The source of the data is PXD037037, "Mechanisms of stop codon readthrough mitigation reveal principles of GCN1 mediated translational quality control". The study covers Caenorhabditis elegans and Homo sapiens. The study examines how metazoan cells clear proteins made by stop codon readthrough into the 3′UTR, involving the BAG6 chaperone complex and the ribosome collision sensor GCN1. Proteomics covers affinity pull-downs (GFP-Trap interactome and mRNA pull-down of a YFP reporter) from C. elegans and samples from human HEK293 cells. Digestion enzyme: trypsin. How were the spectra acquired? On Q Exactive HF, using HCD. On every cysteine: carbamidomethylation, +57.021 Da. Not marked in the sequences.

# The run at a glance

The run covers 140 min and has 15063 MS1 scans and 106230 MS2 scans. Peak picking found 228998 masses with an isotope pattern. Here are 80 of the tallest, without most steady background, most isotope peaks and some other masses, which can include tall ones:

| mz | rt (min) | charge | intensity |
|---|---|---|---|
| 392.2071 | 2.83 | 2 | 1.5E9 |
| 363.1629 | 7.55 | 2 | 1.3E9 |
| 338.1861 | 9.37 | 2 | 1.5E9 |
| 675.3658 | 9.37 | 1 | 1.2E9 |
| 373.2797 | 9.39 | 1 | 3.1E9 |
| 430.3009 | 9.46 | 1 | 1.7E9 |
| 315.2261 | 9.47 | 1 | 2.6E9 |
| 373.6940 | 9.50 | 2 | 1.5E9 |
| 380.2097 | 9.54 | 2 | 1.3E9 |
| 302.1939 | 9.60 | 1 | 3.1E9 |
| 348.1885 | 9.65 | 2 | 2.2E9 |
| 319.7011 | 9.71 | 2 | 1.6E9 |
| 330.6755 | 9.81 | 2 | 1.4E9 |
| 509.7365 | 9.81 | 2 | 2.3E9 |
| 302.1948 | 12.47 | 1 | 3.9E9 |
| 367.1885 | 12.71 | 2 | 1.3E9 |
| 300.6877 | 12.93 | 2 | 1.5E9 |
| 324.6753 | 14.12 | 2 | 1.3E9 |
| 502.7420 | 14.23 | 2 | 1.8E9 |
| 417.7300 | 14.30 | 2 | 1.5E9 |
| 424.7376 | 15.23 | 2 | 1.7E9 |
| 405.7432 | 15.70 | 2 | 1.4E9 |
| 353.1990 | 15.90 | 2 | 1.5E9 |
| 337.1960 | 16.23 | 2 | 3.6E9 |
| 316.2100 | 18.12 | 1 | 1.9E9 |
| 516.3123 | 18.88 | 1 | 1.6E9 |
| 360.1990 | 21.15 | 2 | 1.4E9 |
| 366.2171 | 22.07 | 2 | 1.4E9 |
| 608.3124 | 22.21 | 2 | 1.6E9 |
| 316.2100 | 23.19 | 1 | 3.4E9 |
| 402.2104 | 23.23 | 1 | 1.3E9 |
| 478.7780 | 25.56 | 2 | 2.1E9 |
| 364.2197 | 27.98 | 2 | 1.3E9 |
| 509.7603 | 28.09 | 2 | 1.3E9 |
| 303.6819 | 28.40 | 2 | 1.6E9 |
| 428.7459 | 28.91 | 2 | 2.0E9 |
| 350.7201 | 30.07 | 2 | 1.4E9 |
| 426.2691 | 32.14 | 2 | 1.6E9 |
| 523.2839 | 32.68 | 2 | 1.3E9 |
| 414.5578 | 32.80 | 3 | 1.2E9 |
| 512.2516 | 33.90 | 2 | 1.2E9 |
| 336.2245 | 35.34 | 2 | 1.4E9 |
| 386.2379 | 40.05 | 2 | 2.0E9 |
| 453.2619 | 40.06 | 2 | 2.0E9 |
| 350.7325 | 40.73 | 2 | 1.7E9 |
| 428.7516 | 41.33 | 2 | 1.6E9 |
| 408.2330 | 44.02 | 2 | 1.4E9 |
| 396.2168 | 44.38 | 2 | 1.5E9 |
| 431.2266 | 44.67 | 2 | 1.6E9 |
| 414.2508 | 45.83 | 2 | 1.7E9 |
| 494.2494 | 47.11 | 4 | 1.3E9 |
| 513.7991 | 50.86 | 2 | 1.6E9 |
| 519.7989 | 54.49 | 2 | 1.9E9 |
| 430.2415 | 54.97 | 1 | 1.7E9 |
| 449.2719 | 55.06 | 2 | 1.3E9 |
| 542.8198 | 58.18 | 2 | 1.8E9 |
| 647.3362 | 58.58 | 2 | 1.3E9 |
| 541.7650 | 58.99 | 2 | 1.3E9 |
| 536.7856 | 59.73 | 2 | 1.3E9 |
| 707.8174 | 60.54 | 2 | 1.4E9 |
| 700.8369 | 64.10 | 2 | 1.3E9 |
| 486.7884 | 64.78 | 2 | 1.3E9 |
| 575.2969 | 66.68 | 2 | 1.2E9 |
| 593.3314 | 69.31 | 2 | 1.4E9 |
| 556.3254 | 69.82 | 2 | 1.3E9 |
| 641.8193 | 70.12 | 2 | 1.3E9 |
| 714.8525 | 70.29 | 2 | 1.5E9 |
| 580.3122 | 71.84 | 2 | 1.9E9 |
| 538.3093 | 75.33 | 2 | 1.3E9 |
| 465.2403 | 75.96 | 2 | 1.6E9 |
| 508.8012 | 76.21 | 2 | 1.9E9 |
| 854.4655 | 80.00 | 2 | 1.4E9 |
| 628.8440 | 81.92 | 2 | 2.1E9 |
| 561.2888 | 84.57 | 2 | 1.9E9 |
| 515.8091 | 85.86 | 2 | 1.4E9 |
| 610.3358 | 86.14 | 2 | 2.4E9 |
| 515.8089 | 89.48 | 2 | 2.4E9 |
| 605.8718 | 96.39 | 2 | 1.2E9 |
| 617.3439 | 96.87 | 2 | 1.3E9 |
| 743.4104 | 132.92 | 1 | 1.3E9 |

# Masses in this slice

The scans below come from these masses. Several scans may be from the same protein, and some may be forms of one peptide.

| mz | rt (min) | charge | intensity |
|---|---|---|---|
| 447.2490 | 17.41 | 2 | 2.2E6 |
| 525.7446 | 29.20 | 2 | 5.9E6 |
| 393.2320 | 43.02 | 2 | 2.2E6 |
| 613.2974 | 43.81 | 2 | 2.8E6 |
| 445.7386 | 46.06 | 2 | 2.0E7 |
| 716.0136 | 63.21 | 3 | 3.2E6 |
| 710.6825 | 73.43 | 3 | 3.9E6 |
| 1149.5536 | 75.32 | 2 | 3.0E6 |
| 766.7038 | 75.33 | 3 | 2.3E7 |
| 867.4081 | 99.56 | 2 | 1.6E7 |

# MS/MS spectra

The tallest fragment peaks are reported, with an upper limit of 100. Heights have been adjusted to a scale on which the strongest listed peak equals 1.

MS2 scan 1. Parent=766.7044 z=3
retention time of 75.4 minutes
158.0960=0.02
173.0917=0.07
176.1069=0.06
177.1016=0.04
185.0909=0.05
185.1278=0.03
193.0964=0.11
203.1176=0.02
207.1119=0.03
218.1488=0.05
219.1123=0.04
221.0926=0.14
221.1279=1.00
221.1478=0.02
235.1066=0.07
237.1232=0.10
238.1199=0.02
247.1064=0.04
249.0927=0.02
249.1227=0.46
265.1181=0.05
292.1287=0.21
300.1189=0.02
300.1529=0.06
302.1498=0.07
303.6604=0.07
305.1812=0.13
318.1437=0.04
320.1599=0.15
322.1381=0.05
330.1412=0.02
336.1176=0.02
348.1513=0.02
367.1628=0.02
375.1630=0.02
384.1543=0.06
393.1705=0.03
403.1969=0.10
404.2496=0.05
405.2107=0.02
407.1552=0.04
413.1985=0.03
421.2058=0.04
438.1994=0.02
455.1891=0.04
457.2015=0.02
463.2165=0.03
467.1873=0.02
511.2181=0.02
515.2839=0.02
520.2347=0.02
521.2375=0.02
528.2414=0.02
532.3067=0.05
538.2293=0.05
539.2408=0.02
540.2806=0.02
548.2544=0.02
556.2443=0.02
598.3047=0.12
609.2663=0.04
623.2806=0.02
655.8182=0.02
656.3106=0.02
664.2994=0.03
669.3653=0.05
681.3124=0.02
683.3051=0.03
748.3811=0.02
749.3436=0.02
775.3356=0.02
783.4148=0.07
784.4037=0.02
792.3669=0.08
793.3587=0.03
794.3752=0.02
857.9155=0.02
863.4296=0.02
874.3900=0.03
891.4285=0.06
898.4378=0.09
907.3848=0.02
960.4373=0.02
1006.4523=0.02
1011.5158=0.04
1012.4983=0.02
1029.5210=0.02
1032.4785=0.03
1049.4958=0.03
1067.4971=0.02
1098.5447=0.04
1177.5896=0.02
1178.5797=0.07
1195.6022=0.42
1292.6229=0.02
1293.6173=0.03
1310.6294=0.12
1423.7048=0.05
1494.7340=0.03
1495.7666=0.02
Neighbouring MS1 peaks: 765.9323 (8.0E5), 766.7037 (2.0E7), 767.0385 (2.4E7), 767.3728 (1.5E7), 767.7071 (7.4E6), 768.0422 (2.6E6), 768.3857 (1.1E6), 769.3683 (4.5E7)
Putative peptide: TFATYGYALDPSLDNHQVSAK
Posterior probability: 99%
Fragment annotation: y_2 (218.15) | y_3 (305.18) | y_4 (404.25) | y_5 (532.31) | y_6 (669.37) | y_7 (783.41) | y_8 (898.44) | y_9 (1011.52) | y_10 (1098.54) | y_11 (1195.60) | y_11 2+ (598.30) | y_12 (1310.63) | y_12 2+ (655.82) | y_13 (1423.70) | y_14 (1494.73) | y_16 2+ (857.92) | b_2 (249.12) | b_3 (320.16) | b_4 (421.21) | y_5-NH3 (515.28) | y_11-H2O (1177.59) | y_11-NH3 (1178.58) | y_12-H2O (1292.62) | y_12-NH3 (1293.62) | b_3-H2O (302.15) | b_4-H2O (403.20) | b_6-H2O (623.28) | b_19-NH3 2+ (1032.48) | b_20-H2O 2+ (1067.50) | a_2 (221.13) | AT internal (173.09) | PS internal (185.09) | AL internal (185.13) | YG-CO internal (193.10) | YA-CO internal (207.11) | FA internal (219.11) | YG internal (221.09) | YA internal (235.11) | TY-CO internal (237.12) | TY-H2O internal (247.11) | TY internal (265.12) | GYA internal (292.13) | DPS internal (300.12) | ALD internal (300.15) | TYG internal (322.14) | YGY internal (384.15) | GYAL internal (405.21) | LDPS internal (413.20) | YGYA internal (455.19) | YALD internal (463.22) | PSLDNH internal (664.30)

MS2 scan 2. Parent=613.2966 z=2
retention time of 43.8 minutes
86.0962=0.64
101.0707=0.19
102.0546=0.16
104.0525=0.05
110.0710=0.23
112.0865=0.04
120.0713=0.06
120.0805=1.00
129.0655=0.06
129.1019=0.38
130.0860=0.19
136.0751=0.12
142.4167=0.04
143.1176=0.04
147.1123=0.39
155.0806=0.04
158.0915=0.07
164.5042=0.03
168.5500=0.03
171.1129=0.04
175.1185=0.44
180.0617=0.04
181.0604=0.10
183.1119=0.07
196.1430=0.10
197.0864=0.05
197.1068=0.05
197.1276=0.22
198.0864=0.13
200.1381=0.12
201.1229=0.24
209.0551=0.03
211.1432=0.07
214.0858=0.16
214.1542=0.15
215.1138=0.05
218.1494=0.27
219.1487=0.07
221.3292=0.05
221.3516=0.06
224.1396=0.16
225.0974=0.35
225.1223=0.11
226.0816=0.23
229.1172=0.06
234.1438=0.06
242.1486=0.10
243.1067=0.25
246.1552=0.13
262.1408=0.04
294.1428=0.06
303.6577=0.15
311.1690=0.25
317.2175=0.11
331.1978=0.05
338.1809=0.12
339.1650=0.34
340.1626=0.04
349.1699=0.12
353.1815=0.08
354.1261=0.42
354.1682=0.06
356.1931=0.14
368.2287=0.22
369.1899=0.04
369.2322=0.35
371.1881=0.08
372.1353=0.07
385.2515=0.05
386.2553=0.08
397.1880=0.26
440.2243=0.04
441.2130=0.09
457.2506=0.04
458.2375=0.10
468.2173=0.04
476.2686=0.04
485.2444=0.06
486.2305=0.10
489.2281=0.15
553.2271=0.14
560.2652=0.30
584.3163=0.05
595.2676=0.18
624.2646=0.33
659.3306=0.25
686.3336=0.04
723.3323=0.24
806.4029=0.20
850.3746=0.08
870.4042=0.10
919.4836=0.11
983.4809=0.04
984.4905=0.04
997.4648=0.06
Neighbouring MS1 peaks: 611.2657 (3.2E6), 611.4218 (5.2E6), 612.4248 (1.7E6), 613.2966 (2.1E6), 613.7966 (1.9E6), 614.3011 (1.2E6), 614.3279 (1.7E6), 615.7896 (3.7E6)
Putative peptide: QNLFVAGM(ox)SDK
Posterior probability: 99%
Fragment annotation: y_1 (147.11) | y_2 (262.14) | y_3 (349.17) | y_5 (553.23) | y_6 (624.26) | y_7 (723.33) | y_8 (870.40) | y_9 (983.48) | b_2 (243.11) | b_3 (356.19) | y_1-H2O (129.10) | y_1-NH3 (130.09) | y_5-CH4SO (489.23) | y_6-CH4SO (560.27) | y_7-CH4SO (659.33) | y_8-CH4SO (806.40) | y_9-CH4SO (919.48) | b_2-H2O (225.10) | b_2-NH3 (226.08) | b_3-H2O (338.18) | b_3-NH3 (339.17) | b_4-H2O (485.24) | b_4-NH3 (486.23) | b_5-H2O (584.32) | a_1 (101.07) | a_2 (215.11) | imm L/I (86.10) | imm M (104.05) | imm F (120.08) | y_9 13C (984.49)

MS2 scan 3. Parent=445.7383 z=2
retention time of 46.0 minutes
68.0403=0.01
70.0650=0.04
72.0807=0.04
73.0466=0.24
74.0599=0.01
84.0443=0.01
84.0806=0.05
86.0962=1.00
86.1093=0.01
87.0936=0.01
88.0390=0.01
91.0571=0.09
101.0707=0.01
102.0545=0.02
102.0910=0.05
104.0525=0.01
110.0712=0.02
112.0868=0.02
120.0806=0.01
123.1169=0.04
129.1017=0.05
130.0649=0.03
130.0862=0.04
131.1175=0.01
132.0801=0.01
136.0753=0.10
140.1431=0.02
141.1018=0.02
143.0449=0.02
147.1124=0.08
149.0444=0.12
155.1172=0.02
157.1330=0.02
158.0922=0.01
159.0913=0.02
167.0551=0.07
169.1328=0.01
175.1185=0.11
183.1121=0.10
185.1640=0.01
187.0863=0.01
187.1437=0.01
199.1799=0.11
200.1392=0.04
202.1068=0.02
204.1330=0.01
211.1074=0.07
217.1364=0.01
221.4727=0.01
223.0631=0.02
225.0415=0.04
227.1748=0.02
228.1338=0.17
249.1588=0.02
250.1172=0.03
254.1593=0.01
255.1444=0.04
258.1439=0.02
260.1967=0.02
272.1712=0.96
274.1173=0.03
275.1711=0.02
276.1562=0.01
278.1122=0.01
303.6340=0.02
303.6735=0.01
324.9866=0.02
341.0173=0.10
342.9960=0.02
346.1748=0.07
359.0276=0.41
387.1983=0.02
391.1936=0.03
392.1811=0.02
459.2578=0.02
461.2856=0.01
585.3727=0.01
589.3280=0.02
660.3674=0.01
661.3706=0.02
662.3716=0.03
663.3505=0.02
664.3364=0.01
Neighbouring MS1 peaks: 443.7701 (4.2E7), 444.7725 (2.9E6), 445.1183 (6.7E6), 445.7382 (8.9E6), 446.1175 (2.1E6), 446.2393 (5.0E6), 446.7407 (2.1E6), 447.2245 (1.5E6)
Putative peptide: LNYLDPR
Posterior probability: 90%
Fragment annotation: y_1 (175.12) | y_2 (272.17) | y_3 (387.20) | y_5 (663.35) | b_2 (228.13) | b_3 (391.19) | y_1-NH3 (158.09) | y_2-H2O (254.16) | y_2-NH3 (255.14) | b_2-NH3 (211.11) | a_2 (200.14) | NY-CO internal (250.12) | NY internal (278.11) | YLD internal (392.18) | imm P (70.07) | imm L/I (86.10) | imm D (88.04) | imm R-NH3 (112.09) | imm Y (136.08)

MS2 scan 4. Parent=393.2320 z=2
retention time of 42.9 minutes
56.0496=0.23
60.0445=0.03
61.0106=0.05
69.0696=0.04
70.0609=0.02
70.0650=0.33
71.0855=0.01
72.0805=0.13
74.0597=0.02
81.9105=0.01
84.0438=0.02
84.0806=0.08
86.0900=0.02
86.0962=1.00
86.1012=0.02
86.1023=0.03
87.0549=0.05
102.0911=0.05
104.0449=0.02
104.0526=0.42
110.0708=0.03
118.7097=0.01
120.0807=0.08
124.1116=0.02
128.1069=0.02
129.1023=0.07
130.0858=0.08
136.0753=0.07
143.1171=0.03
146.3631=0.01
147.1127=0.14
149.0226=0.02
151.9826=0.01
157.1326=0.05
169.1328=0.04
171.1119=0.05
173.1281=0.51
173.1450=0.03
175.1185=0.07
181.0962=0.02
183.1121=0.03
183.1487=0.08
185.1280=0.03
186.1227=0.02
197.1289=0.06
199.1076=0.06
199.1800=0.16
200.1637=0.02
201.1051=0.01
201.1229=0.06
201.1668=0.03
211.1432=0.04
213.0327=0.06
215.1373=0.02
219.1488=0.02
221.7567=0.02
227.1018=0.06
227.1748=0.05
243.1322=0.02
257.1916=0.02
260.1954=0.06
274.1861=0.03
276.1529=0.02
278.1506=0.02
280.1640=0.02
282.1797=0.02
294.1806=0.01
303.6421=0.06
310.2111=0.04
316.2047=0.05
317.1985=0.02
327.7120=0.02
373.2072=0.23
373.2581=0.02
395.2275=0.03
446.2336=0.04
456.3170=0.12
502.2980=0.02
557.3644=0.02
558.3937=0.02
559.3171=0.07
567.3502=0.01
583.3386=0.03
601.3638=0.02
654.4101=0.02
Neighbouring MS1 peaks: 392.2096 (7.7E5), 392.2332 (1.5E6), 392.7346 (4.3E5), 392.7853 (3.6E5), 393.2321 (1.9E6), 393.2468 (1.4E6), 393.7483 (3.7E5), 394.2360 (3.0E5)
Putative peptide: MPTPVIK
Posterior probability: 65%
Other possibilities: other (confidence 35%)
Fragment annotation: y_1 (147.11) | y_2 (260.20) | y_4 (456.32) | y_5 (557.36) | y_6 (654.41) | y_6 2+ (327.71) | y_1-H2O (129.10) | y_1-NH3 (130.09) | a_2 (201.11) | PV-CO internal (169.13) | PT-CO internal (171.11) | PT-H2O internal (181.10) | PV internal (197.13) | PT internal (199.11) | PVI internal (310.21) | PTPV internal (395.23) | imm P (70.07) | imm V (72.08) | imm T (74.06) | imm K-NH3 (84.08) | imm L/I (86.10) | imm M (104.05)

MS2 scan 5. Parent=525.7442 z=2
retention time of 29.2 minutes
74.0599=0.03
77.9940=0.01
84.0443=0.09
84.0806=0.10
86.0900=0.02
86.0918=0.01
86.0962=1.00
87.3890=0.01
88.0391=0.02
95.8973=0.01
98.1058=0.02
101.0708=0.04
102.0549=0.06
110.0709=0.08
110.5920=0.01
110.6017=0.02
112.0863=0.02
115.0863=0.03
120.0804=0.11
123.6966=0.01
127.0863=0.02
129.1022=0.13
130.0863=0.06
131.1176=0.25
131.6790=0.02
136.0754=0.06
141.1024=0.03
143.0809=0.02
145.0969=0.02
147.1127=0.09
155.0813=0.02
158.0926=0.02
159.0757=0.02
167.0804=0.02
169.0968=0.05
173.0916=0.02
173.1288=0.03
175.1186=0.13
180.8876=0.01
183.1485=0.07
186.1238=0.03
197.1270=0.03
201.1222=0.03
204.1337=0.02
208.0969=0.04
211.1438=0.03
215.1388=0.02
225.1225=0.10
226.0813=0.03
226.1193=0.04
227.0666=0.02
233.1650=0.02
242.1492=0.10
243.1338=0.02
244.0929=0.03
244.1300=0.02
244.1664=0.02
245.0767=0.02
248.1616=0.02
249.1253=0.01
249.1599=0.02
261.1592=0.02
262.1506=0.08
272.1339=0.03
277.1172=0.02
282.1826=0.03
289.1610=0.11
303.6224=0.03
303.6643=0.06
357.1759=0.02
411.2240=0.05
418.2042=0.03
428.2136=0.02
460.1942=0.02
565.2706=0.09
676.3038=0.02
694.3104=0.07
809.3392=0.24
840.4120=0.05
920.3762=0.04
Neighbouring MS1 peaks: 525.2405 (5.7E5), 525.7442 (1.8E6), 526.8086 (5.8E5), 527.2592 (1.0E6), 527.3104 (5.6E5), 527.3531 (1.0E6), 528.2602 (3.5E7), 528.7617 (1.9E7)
Putative peptide: LQDEFENR
Posterior probability: 99%
Fragment annotation: y_1 (175.12) | y_2 (289.16) | y_3 (418.20) | y_4 (565.27) | y_5 (694.31) | y_6 (809.34) | b_2 (242.15) | b_3 (357.18) | y_1-NH3 (158.09) | y_2-NH3 (272.13) | y_5-H2O (676.30) | y_7-NH3 (920.38) | y_7-H2O 2+ (460.19) | b_2-NH3 (225.12) | DE-H2O internal (227.07) | QD internal (244.09) | DE internal (245.08) | EF internal (277.12) | imm E-H2O (84.04) | imm L/I (86.10) | imm D (88.04) | imm Q (101.07) | imm E (102.05) | imm R-NH3 (112.09) | imm F (120.08)

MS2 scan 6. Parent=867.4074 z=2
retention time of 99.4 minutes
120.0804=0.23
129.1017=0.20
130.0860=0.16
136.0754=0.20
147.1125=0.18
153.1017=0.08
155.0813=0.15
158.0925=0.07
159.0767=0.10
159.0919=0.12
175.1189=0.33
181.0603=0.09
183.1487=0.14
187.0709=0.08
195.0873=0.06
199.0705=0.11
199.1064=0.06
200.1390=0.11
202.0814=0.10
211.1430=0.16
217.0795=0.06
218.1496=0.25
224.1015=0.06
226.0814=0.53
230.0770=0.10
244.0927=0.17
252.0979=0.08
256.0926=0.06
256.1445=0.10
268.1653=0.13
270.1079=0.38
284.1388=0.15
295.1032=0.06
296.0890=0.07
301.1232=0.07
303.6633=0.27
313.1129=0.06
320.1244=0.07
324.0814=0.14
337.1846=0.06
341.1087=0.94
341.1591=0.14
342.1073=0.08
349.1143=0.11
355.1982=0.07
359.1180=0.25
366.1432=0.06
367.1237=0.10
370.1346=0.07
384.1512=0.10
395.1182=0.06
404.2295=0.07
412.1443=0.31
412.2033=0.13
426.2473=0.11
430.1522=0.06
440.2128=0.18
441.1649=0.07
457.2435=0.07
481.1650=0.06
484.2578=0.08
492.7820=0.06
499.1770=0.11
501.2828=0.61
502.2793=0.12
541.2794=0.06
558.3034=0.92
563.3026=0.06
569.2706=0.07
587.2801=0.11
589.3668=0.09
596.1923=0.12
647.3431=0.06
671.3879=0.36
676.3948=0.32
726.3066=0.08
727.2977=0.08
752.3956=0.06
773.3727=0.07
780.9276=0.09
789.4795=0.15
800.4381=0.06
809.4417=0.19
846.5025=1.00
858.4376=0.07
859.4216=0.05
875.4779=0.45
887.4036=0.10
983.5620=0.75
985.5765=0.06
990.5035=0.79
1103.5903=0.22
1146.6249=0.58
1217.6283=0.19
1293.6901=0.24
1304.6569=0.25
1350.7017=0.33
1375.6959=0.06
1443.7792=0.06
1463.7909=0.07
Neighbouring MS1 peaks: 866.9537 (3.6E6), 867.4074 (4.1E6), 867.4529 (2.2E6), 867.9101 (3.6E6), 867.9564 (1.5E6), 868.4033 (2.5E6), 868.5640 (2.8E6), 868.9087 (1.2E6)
Putative peptide: ENDASNIDGFLGPWAK
Posterior probability: 99%
Fragment annotation: y_1 (147.11) | y_2 (218.15) | y_3 (404.23) | y_4 (501.28) | y_5 (558.30) | y_6 (671.39) | y_8 (875.48) | y_9 (990.50) | y_10 (1103.59) | y_11 (1217.63) | y_12 (1304.66) | y_13 (1375.70) | b_2 (244.09) | b_3 (359.12) | b_4 (430.15) | y_1-H2O (129.10) | y_1-NH3 (130.09) | y_2-H2O (200.14) | y_4-NH3 (484.26) | y_5-NH3 (541.28) | b_2-H2O (226.08) | b_3-H2O (341.11) | b_4-H2O (412.14) | b_5-H2O (499.18) | b_7-H2O (726.31) | GP internal (155.08) | AS internal (159.08) | DA internal (187.07) | SN internal (202.08) | ND internal (230.08) | PW-CO internal (256.14) | LGP internal (268.17) | PW internal (284.14) | DGF internal (320.12) | GPW internal (341.16) | imm F (120.08) | imm W (159.09)
Likely co-fragmented peptide: DGPLGFYHGLSSTLLR (2+), giving y_1 (175.12) | b_3 (270.11) | b_5 (440.21) | b_6 (587.28) | y_5 (589.37) | y_6 (676.39) | y_7 (789.48) | y_8 (846.50) | b_8 (887.40) | y_9 (983.56) | y_10 (1146.62) | y_11 (1293.69) | y_13 (1463.79)

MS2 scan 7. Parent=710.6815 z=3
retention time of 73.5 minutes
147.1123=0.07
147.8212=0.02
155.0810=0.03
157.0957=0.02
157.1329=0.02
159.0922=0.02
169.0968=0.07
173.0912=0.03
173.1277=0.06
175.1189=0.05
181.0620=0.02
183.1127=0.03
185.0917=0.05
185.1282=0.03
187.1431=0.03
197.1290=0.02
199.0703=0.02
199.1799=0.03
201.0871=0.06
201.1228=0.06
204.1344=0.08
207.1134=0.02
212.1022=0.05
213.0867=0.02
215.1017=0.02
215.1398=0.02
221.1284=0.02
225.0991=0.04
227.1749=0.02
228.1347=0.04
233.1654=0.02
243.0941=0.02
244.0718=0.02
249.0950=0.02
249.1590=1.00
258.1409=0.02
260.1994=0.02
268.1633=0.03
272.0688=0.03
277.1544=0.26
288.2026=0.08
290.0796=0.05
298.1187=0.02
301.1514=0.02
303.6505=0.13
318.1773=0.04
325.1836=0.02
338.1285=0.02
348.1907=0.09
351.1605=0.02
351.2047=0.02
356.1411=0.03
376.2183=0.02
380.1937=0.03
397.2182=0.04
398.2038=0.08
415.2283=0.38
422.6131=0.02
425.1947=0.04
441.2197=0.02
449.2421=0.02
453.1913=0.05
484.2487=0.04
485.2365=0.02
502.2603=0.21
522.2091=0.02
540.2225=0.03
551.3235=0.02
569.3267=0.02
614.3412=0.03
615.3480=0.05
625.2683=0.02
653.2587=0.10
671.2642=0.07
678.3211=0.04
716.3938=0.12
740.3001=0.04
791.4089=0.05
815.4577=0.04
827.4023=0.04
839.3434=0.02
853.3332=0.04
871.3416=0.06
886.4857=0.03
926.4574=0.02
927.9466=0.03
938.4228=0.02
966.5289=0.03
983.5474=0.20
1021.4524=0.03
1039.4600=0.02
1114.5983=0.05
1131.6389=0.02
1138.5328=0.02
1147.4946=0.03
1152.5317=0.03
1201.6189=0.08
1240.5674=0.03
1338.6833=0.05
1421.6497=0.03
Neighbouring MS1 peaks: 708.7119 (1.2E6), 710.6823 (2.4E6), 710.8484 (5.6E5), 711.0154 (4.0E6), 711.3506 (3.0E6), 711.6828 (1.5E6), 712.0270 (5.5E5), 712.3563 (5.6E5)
Putative peptide: YIAEPSMHSMPAVTLSPNGK
Posterior probability: 99%
Fragment annotation: y_1 (147.11) | y_2 (204.13) | y_3 (318.18) | y_4 (415.23) | y_5 (502.26) | y_6 (615.35) | y_7 (716.39) | y_8 (815.46) | y_9 (886.49) | y_10 (983.55) | y_11 (1114.60) | y_12 (1201.62) | y_13 (1338.68) | y_16 2+ (827.40) | b_2 (277.15) | b_3 (348.19) | b_10 (1147.49) | y_3-NH3 (301.15) | y_4-H2O (397.22) | y_4-NH3 (398.20) | y_5-H2O (484.25) | y_5-NH3 (485.24) | y_10-NH3 (966.53) | a_2 (249.16) | PS-CO internal (157.10) | IA-CO internal (157.13) | PA internal (169.10) | AE-CO internal (173.09) | VT-CO internal (173.13) | VT-H2O internal (183.11) | PS internal (185.09) | IA internal (185.13) | TL-CO internal (187.14) | TL-H2O internal (197.13) | AE internal (201.09) | VT internal (201.12) | PN internal (212.10) | TL internal (215.14) | HS internal (225.10) | PAV internal (268.16) | PSMH internal (453.19) | PSMHS internal (540.22) | PAVTLS internal (569.33) | PSMHSM internal (671.26)

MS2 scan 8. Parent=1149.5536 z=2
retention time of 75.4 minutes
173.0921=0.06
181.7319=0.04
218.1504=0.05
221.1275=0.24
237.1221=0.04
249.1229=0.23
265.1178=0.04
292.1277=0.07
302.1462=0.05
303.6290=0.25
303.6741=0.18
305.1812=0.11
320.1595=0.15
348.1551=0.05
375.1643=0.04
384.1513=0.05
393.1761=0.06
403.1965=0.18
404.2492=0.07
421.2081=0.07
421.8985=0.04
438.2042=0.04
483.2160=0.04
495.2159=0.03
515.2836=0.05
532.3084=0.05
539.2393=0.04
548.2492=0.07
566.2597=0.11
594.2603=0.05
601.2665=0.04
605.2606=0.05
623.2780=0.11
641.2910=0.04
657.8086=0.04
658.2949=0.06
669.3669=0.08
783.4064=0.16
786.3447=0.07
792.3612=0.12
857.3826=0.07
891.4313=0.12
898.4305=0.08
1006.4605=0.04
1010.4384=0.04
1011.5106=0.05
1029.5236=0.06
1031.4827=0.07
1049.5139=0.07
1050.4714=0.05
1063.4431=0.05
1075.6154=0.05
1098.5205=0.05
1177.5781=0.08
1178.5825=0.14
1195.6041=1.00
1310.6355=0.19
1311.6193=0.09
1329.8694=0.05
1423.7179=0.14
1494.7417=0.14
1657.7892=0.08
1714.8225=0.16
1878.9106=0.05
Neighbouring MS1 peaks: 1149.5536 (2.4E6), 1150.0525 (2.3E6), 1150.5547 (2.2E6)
Same neutral mass as scan 1, at another charge and at about the same time. The peaks in common include scan 1's y_6, y_7, y_8, y_9, y_11, y_12, y_13 and y_14.
Putative peptide: TFATYGYALDPSLDNHQVSAK
Posterior probability: 99%
Fragment annotation: y_2 (218.15) | y_3 (305.18) | y_4 (404.25) | y_5 (532.31) | y_6 (669.37) | y_7 (783.41) | y_8 (898.43) | y_9 (1011.51) | y_11 (1195.60) | y_12 (1310.64) | y_13 (1423.72) | y_14 (1494.74) | y_15 (1657.79) | y_16 (1714.82) | b_2 (249.12) | b_3 (320.16) | b_4 (421.21) | b_6 (641.29) | y_5-NH3 (515.28) | y_11-H2O (1177.58) | y_11-NH3 (1178.58) | b_3-H2O (302.15) | b_4-H2O (403.20) | b_5-H2O (566.26) | b_6-H2O (623.28) | b_7-H2O (786.34) | b_8-H2O (857.38) | a_2 (221.13) | AT internal (173.09) | TY-CO internal (237.12) | TY internal (265.12) | GYA internal (292.13) | YGY internal (384.15) | ATYG internal (393.18)

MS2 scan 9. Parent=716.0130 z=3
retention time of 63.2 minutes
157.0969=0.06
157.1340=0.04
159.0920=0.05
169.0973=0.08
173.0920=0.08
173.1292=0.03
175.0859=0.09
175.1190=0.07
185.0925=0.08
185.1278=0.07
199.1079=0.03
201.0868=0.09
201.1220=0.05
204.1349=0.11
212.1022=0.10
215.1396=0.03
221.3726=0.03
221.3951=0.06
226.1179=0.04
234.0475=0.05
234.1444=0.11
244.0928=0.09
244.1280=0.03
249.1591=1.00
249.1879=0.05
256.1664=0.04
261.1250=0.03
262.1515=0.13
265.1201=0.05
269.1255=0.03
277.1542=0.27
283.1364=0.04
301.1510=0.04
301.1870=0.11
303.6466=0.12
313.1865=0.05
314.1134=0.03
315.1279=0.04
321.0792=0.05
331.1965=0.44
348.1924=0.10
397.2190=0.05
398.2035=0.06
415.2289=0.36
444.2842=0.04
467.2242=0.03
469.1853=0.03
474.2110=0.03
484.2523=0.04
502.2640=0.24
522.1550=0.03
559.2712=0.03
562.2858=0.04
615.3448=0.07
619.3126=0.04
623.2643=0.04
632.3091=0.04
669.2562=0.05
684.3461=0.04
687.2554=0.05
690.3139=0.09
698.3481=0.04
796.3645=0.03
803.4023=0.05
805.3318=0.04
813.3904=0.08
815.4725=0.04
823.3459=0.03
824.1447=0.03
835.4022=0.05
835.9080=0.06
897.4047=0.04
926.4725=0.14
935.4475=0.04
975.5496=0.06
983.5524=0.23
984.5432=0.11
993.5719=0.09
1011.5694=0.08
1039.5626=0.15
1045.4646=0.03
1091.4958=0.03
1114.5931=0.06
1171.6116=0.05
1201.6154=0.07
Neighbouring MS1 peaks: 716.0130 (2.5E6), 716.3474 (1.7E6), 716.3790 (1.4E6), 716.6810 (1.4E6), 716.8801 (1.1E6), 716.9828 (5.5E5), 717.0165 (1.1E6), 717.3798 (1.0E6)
Compared with scan 7, this peptide measures about 15.99 Da heavier. Recurring here: that scan's y_2, y_4, y_5, y_6, y_8, y_10, y_11 and y_12. Shifted by that mass, divided by the ion's charge: scan 7's y_16 2+ to 835.40.
Putative peptide: YIAEPSM(ox)HSMPAVTLSPNGK
Posterior probability: 95%
Fragment annotation: y_2 (204.13) | y_4 (415.23) | y_5 (502.26) | y_6 (615.34) | y_8 (815.47) | y_10 (983.55) | y_11 (1114.59) | y_12 (1201.62) | y_16 2+ (835.40) | y_18 2+ (935.45) | b_2 (277.15) | b_3 (348.19) | y_3-NH3 (301.15) | y_4-H2O (397.22) | y_4-NH3 (398.20) | y_5-H2O (484.25) | y_16-CH4SO 2+ (803.40) | a_2 (249.16) | PNG internal (269.13) | PSM(ox)H internal (469.19) | PSM(ox)HSM internal (687.26) | y_16 2+ 13C (835.91)

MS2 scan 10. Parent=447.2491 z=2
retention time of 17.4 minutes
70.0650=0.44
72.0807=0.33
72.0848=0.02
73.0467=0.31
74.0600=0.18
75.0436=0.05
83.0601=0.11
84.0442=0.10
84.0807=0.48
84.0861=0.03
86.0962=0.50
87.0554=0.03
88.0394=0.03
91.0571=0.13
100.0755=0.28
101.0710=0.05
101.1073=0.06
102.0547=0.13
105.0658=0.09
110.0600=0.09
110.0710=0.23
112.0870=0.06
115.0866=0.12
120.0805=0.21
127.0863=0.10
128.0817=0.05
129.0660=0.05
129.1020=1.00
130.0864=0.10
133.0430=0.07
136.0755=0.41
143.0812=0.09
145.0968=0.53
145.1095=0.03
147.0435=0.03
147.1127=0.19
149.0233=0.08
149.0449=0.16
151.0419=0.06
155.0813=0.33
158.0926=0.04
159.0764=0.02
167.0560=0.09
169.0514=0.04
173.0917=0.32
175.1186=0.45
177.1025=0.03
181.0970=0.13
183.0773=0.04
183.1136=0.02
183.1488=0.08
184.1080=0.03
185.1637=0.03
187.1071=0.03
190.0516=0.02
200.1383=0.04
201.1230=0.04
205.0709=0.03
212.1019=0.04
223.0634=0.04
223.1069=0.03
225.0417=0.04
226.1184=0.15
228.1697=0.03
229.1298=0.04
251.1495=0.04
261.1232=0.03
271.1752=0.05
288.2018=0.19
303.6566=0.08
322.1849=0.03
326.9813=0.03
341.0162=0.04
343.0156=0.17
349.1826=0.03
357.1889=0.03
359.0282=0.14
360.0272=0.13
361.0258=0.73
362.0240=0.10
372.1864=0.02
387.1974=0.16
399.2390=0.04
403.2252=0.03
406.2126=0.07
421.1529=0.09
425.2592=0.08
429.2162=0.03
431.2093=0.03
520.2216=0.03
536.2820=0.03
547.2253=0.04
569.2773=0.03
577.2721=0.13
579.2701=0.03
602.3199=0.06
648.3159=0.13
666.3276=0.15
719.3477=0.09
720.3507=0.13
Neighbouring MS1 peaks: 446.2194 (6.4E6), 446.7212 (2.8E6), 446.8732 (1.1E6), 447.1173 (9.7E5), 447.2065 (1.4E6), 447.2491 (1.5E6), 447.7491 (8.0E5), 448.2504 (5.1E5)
Putative peptide: KVPYCVK
Posterior probability: 99%
Fragment annotation: y_1 (147.11) | y_3 (406.21) | y_4 (569.28) | y_5 (666.33) | b_2 (228.17) | b_5 (648.32) | y_1-H2O (129.10) | y_1-NH3 (130.09) | a_1 (101.11) | imm P (70.07) | imm V (72.08) | imm K-NH3 (84.08) | imm C(cam) (133.04) | imm Y (136.08)

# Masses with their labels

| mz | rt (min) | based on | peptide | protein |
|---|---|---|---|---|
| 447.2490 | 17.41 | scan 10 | KVPYCVK | CDC40 |
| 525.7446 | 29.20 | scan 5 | LQDEFENR | EIF4G2 |
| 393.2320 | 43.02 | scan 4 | MPTPVIK (uncertain) | FH, if the peptide is right |
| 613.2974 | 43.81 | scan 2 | QNLFVAGM(ox)SDK | CDC40 |
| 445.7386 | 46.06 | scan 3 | LNYLDPR | TOP1 (or a close relative) |
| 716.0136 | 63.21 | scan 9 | YIAEPSM(ox)HSMPAVTLSPNGK | CDC40 |
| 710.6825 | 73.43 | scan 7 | YIAEPSMHSMPAVTLSPNGK | CDC40 |
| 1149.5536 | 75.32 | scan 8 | TFATYGYALDPSLDNHQVSAK | CDC40 |
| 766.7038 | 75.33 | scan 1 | TFATYGYALDPSLDNHQVSAK | CDC40 |
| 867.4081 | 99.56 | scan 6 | ENDASNIDGFLGPWAK | CDC40 |

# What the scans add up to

- Scans 1, 2, 6, 7, 8, 9 and 10: 5 peptides of Pre-mRNA-processing factor 17 (CDC40, O60508, Homo sapiens). These scans cover residues 131-151, 183-198, 374-380, 388-398 and 455-474 of its 579 residues.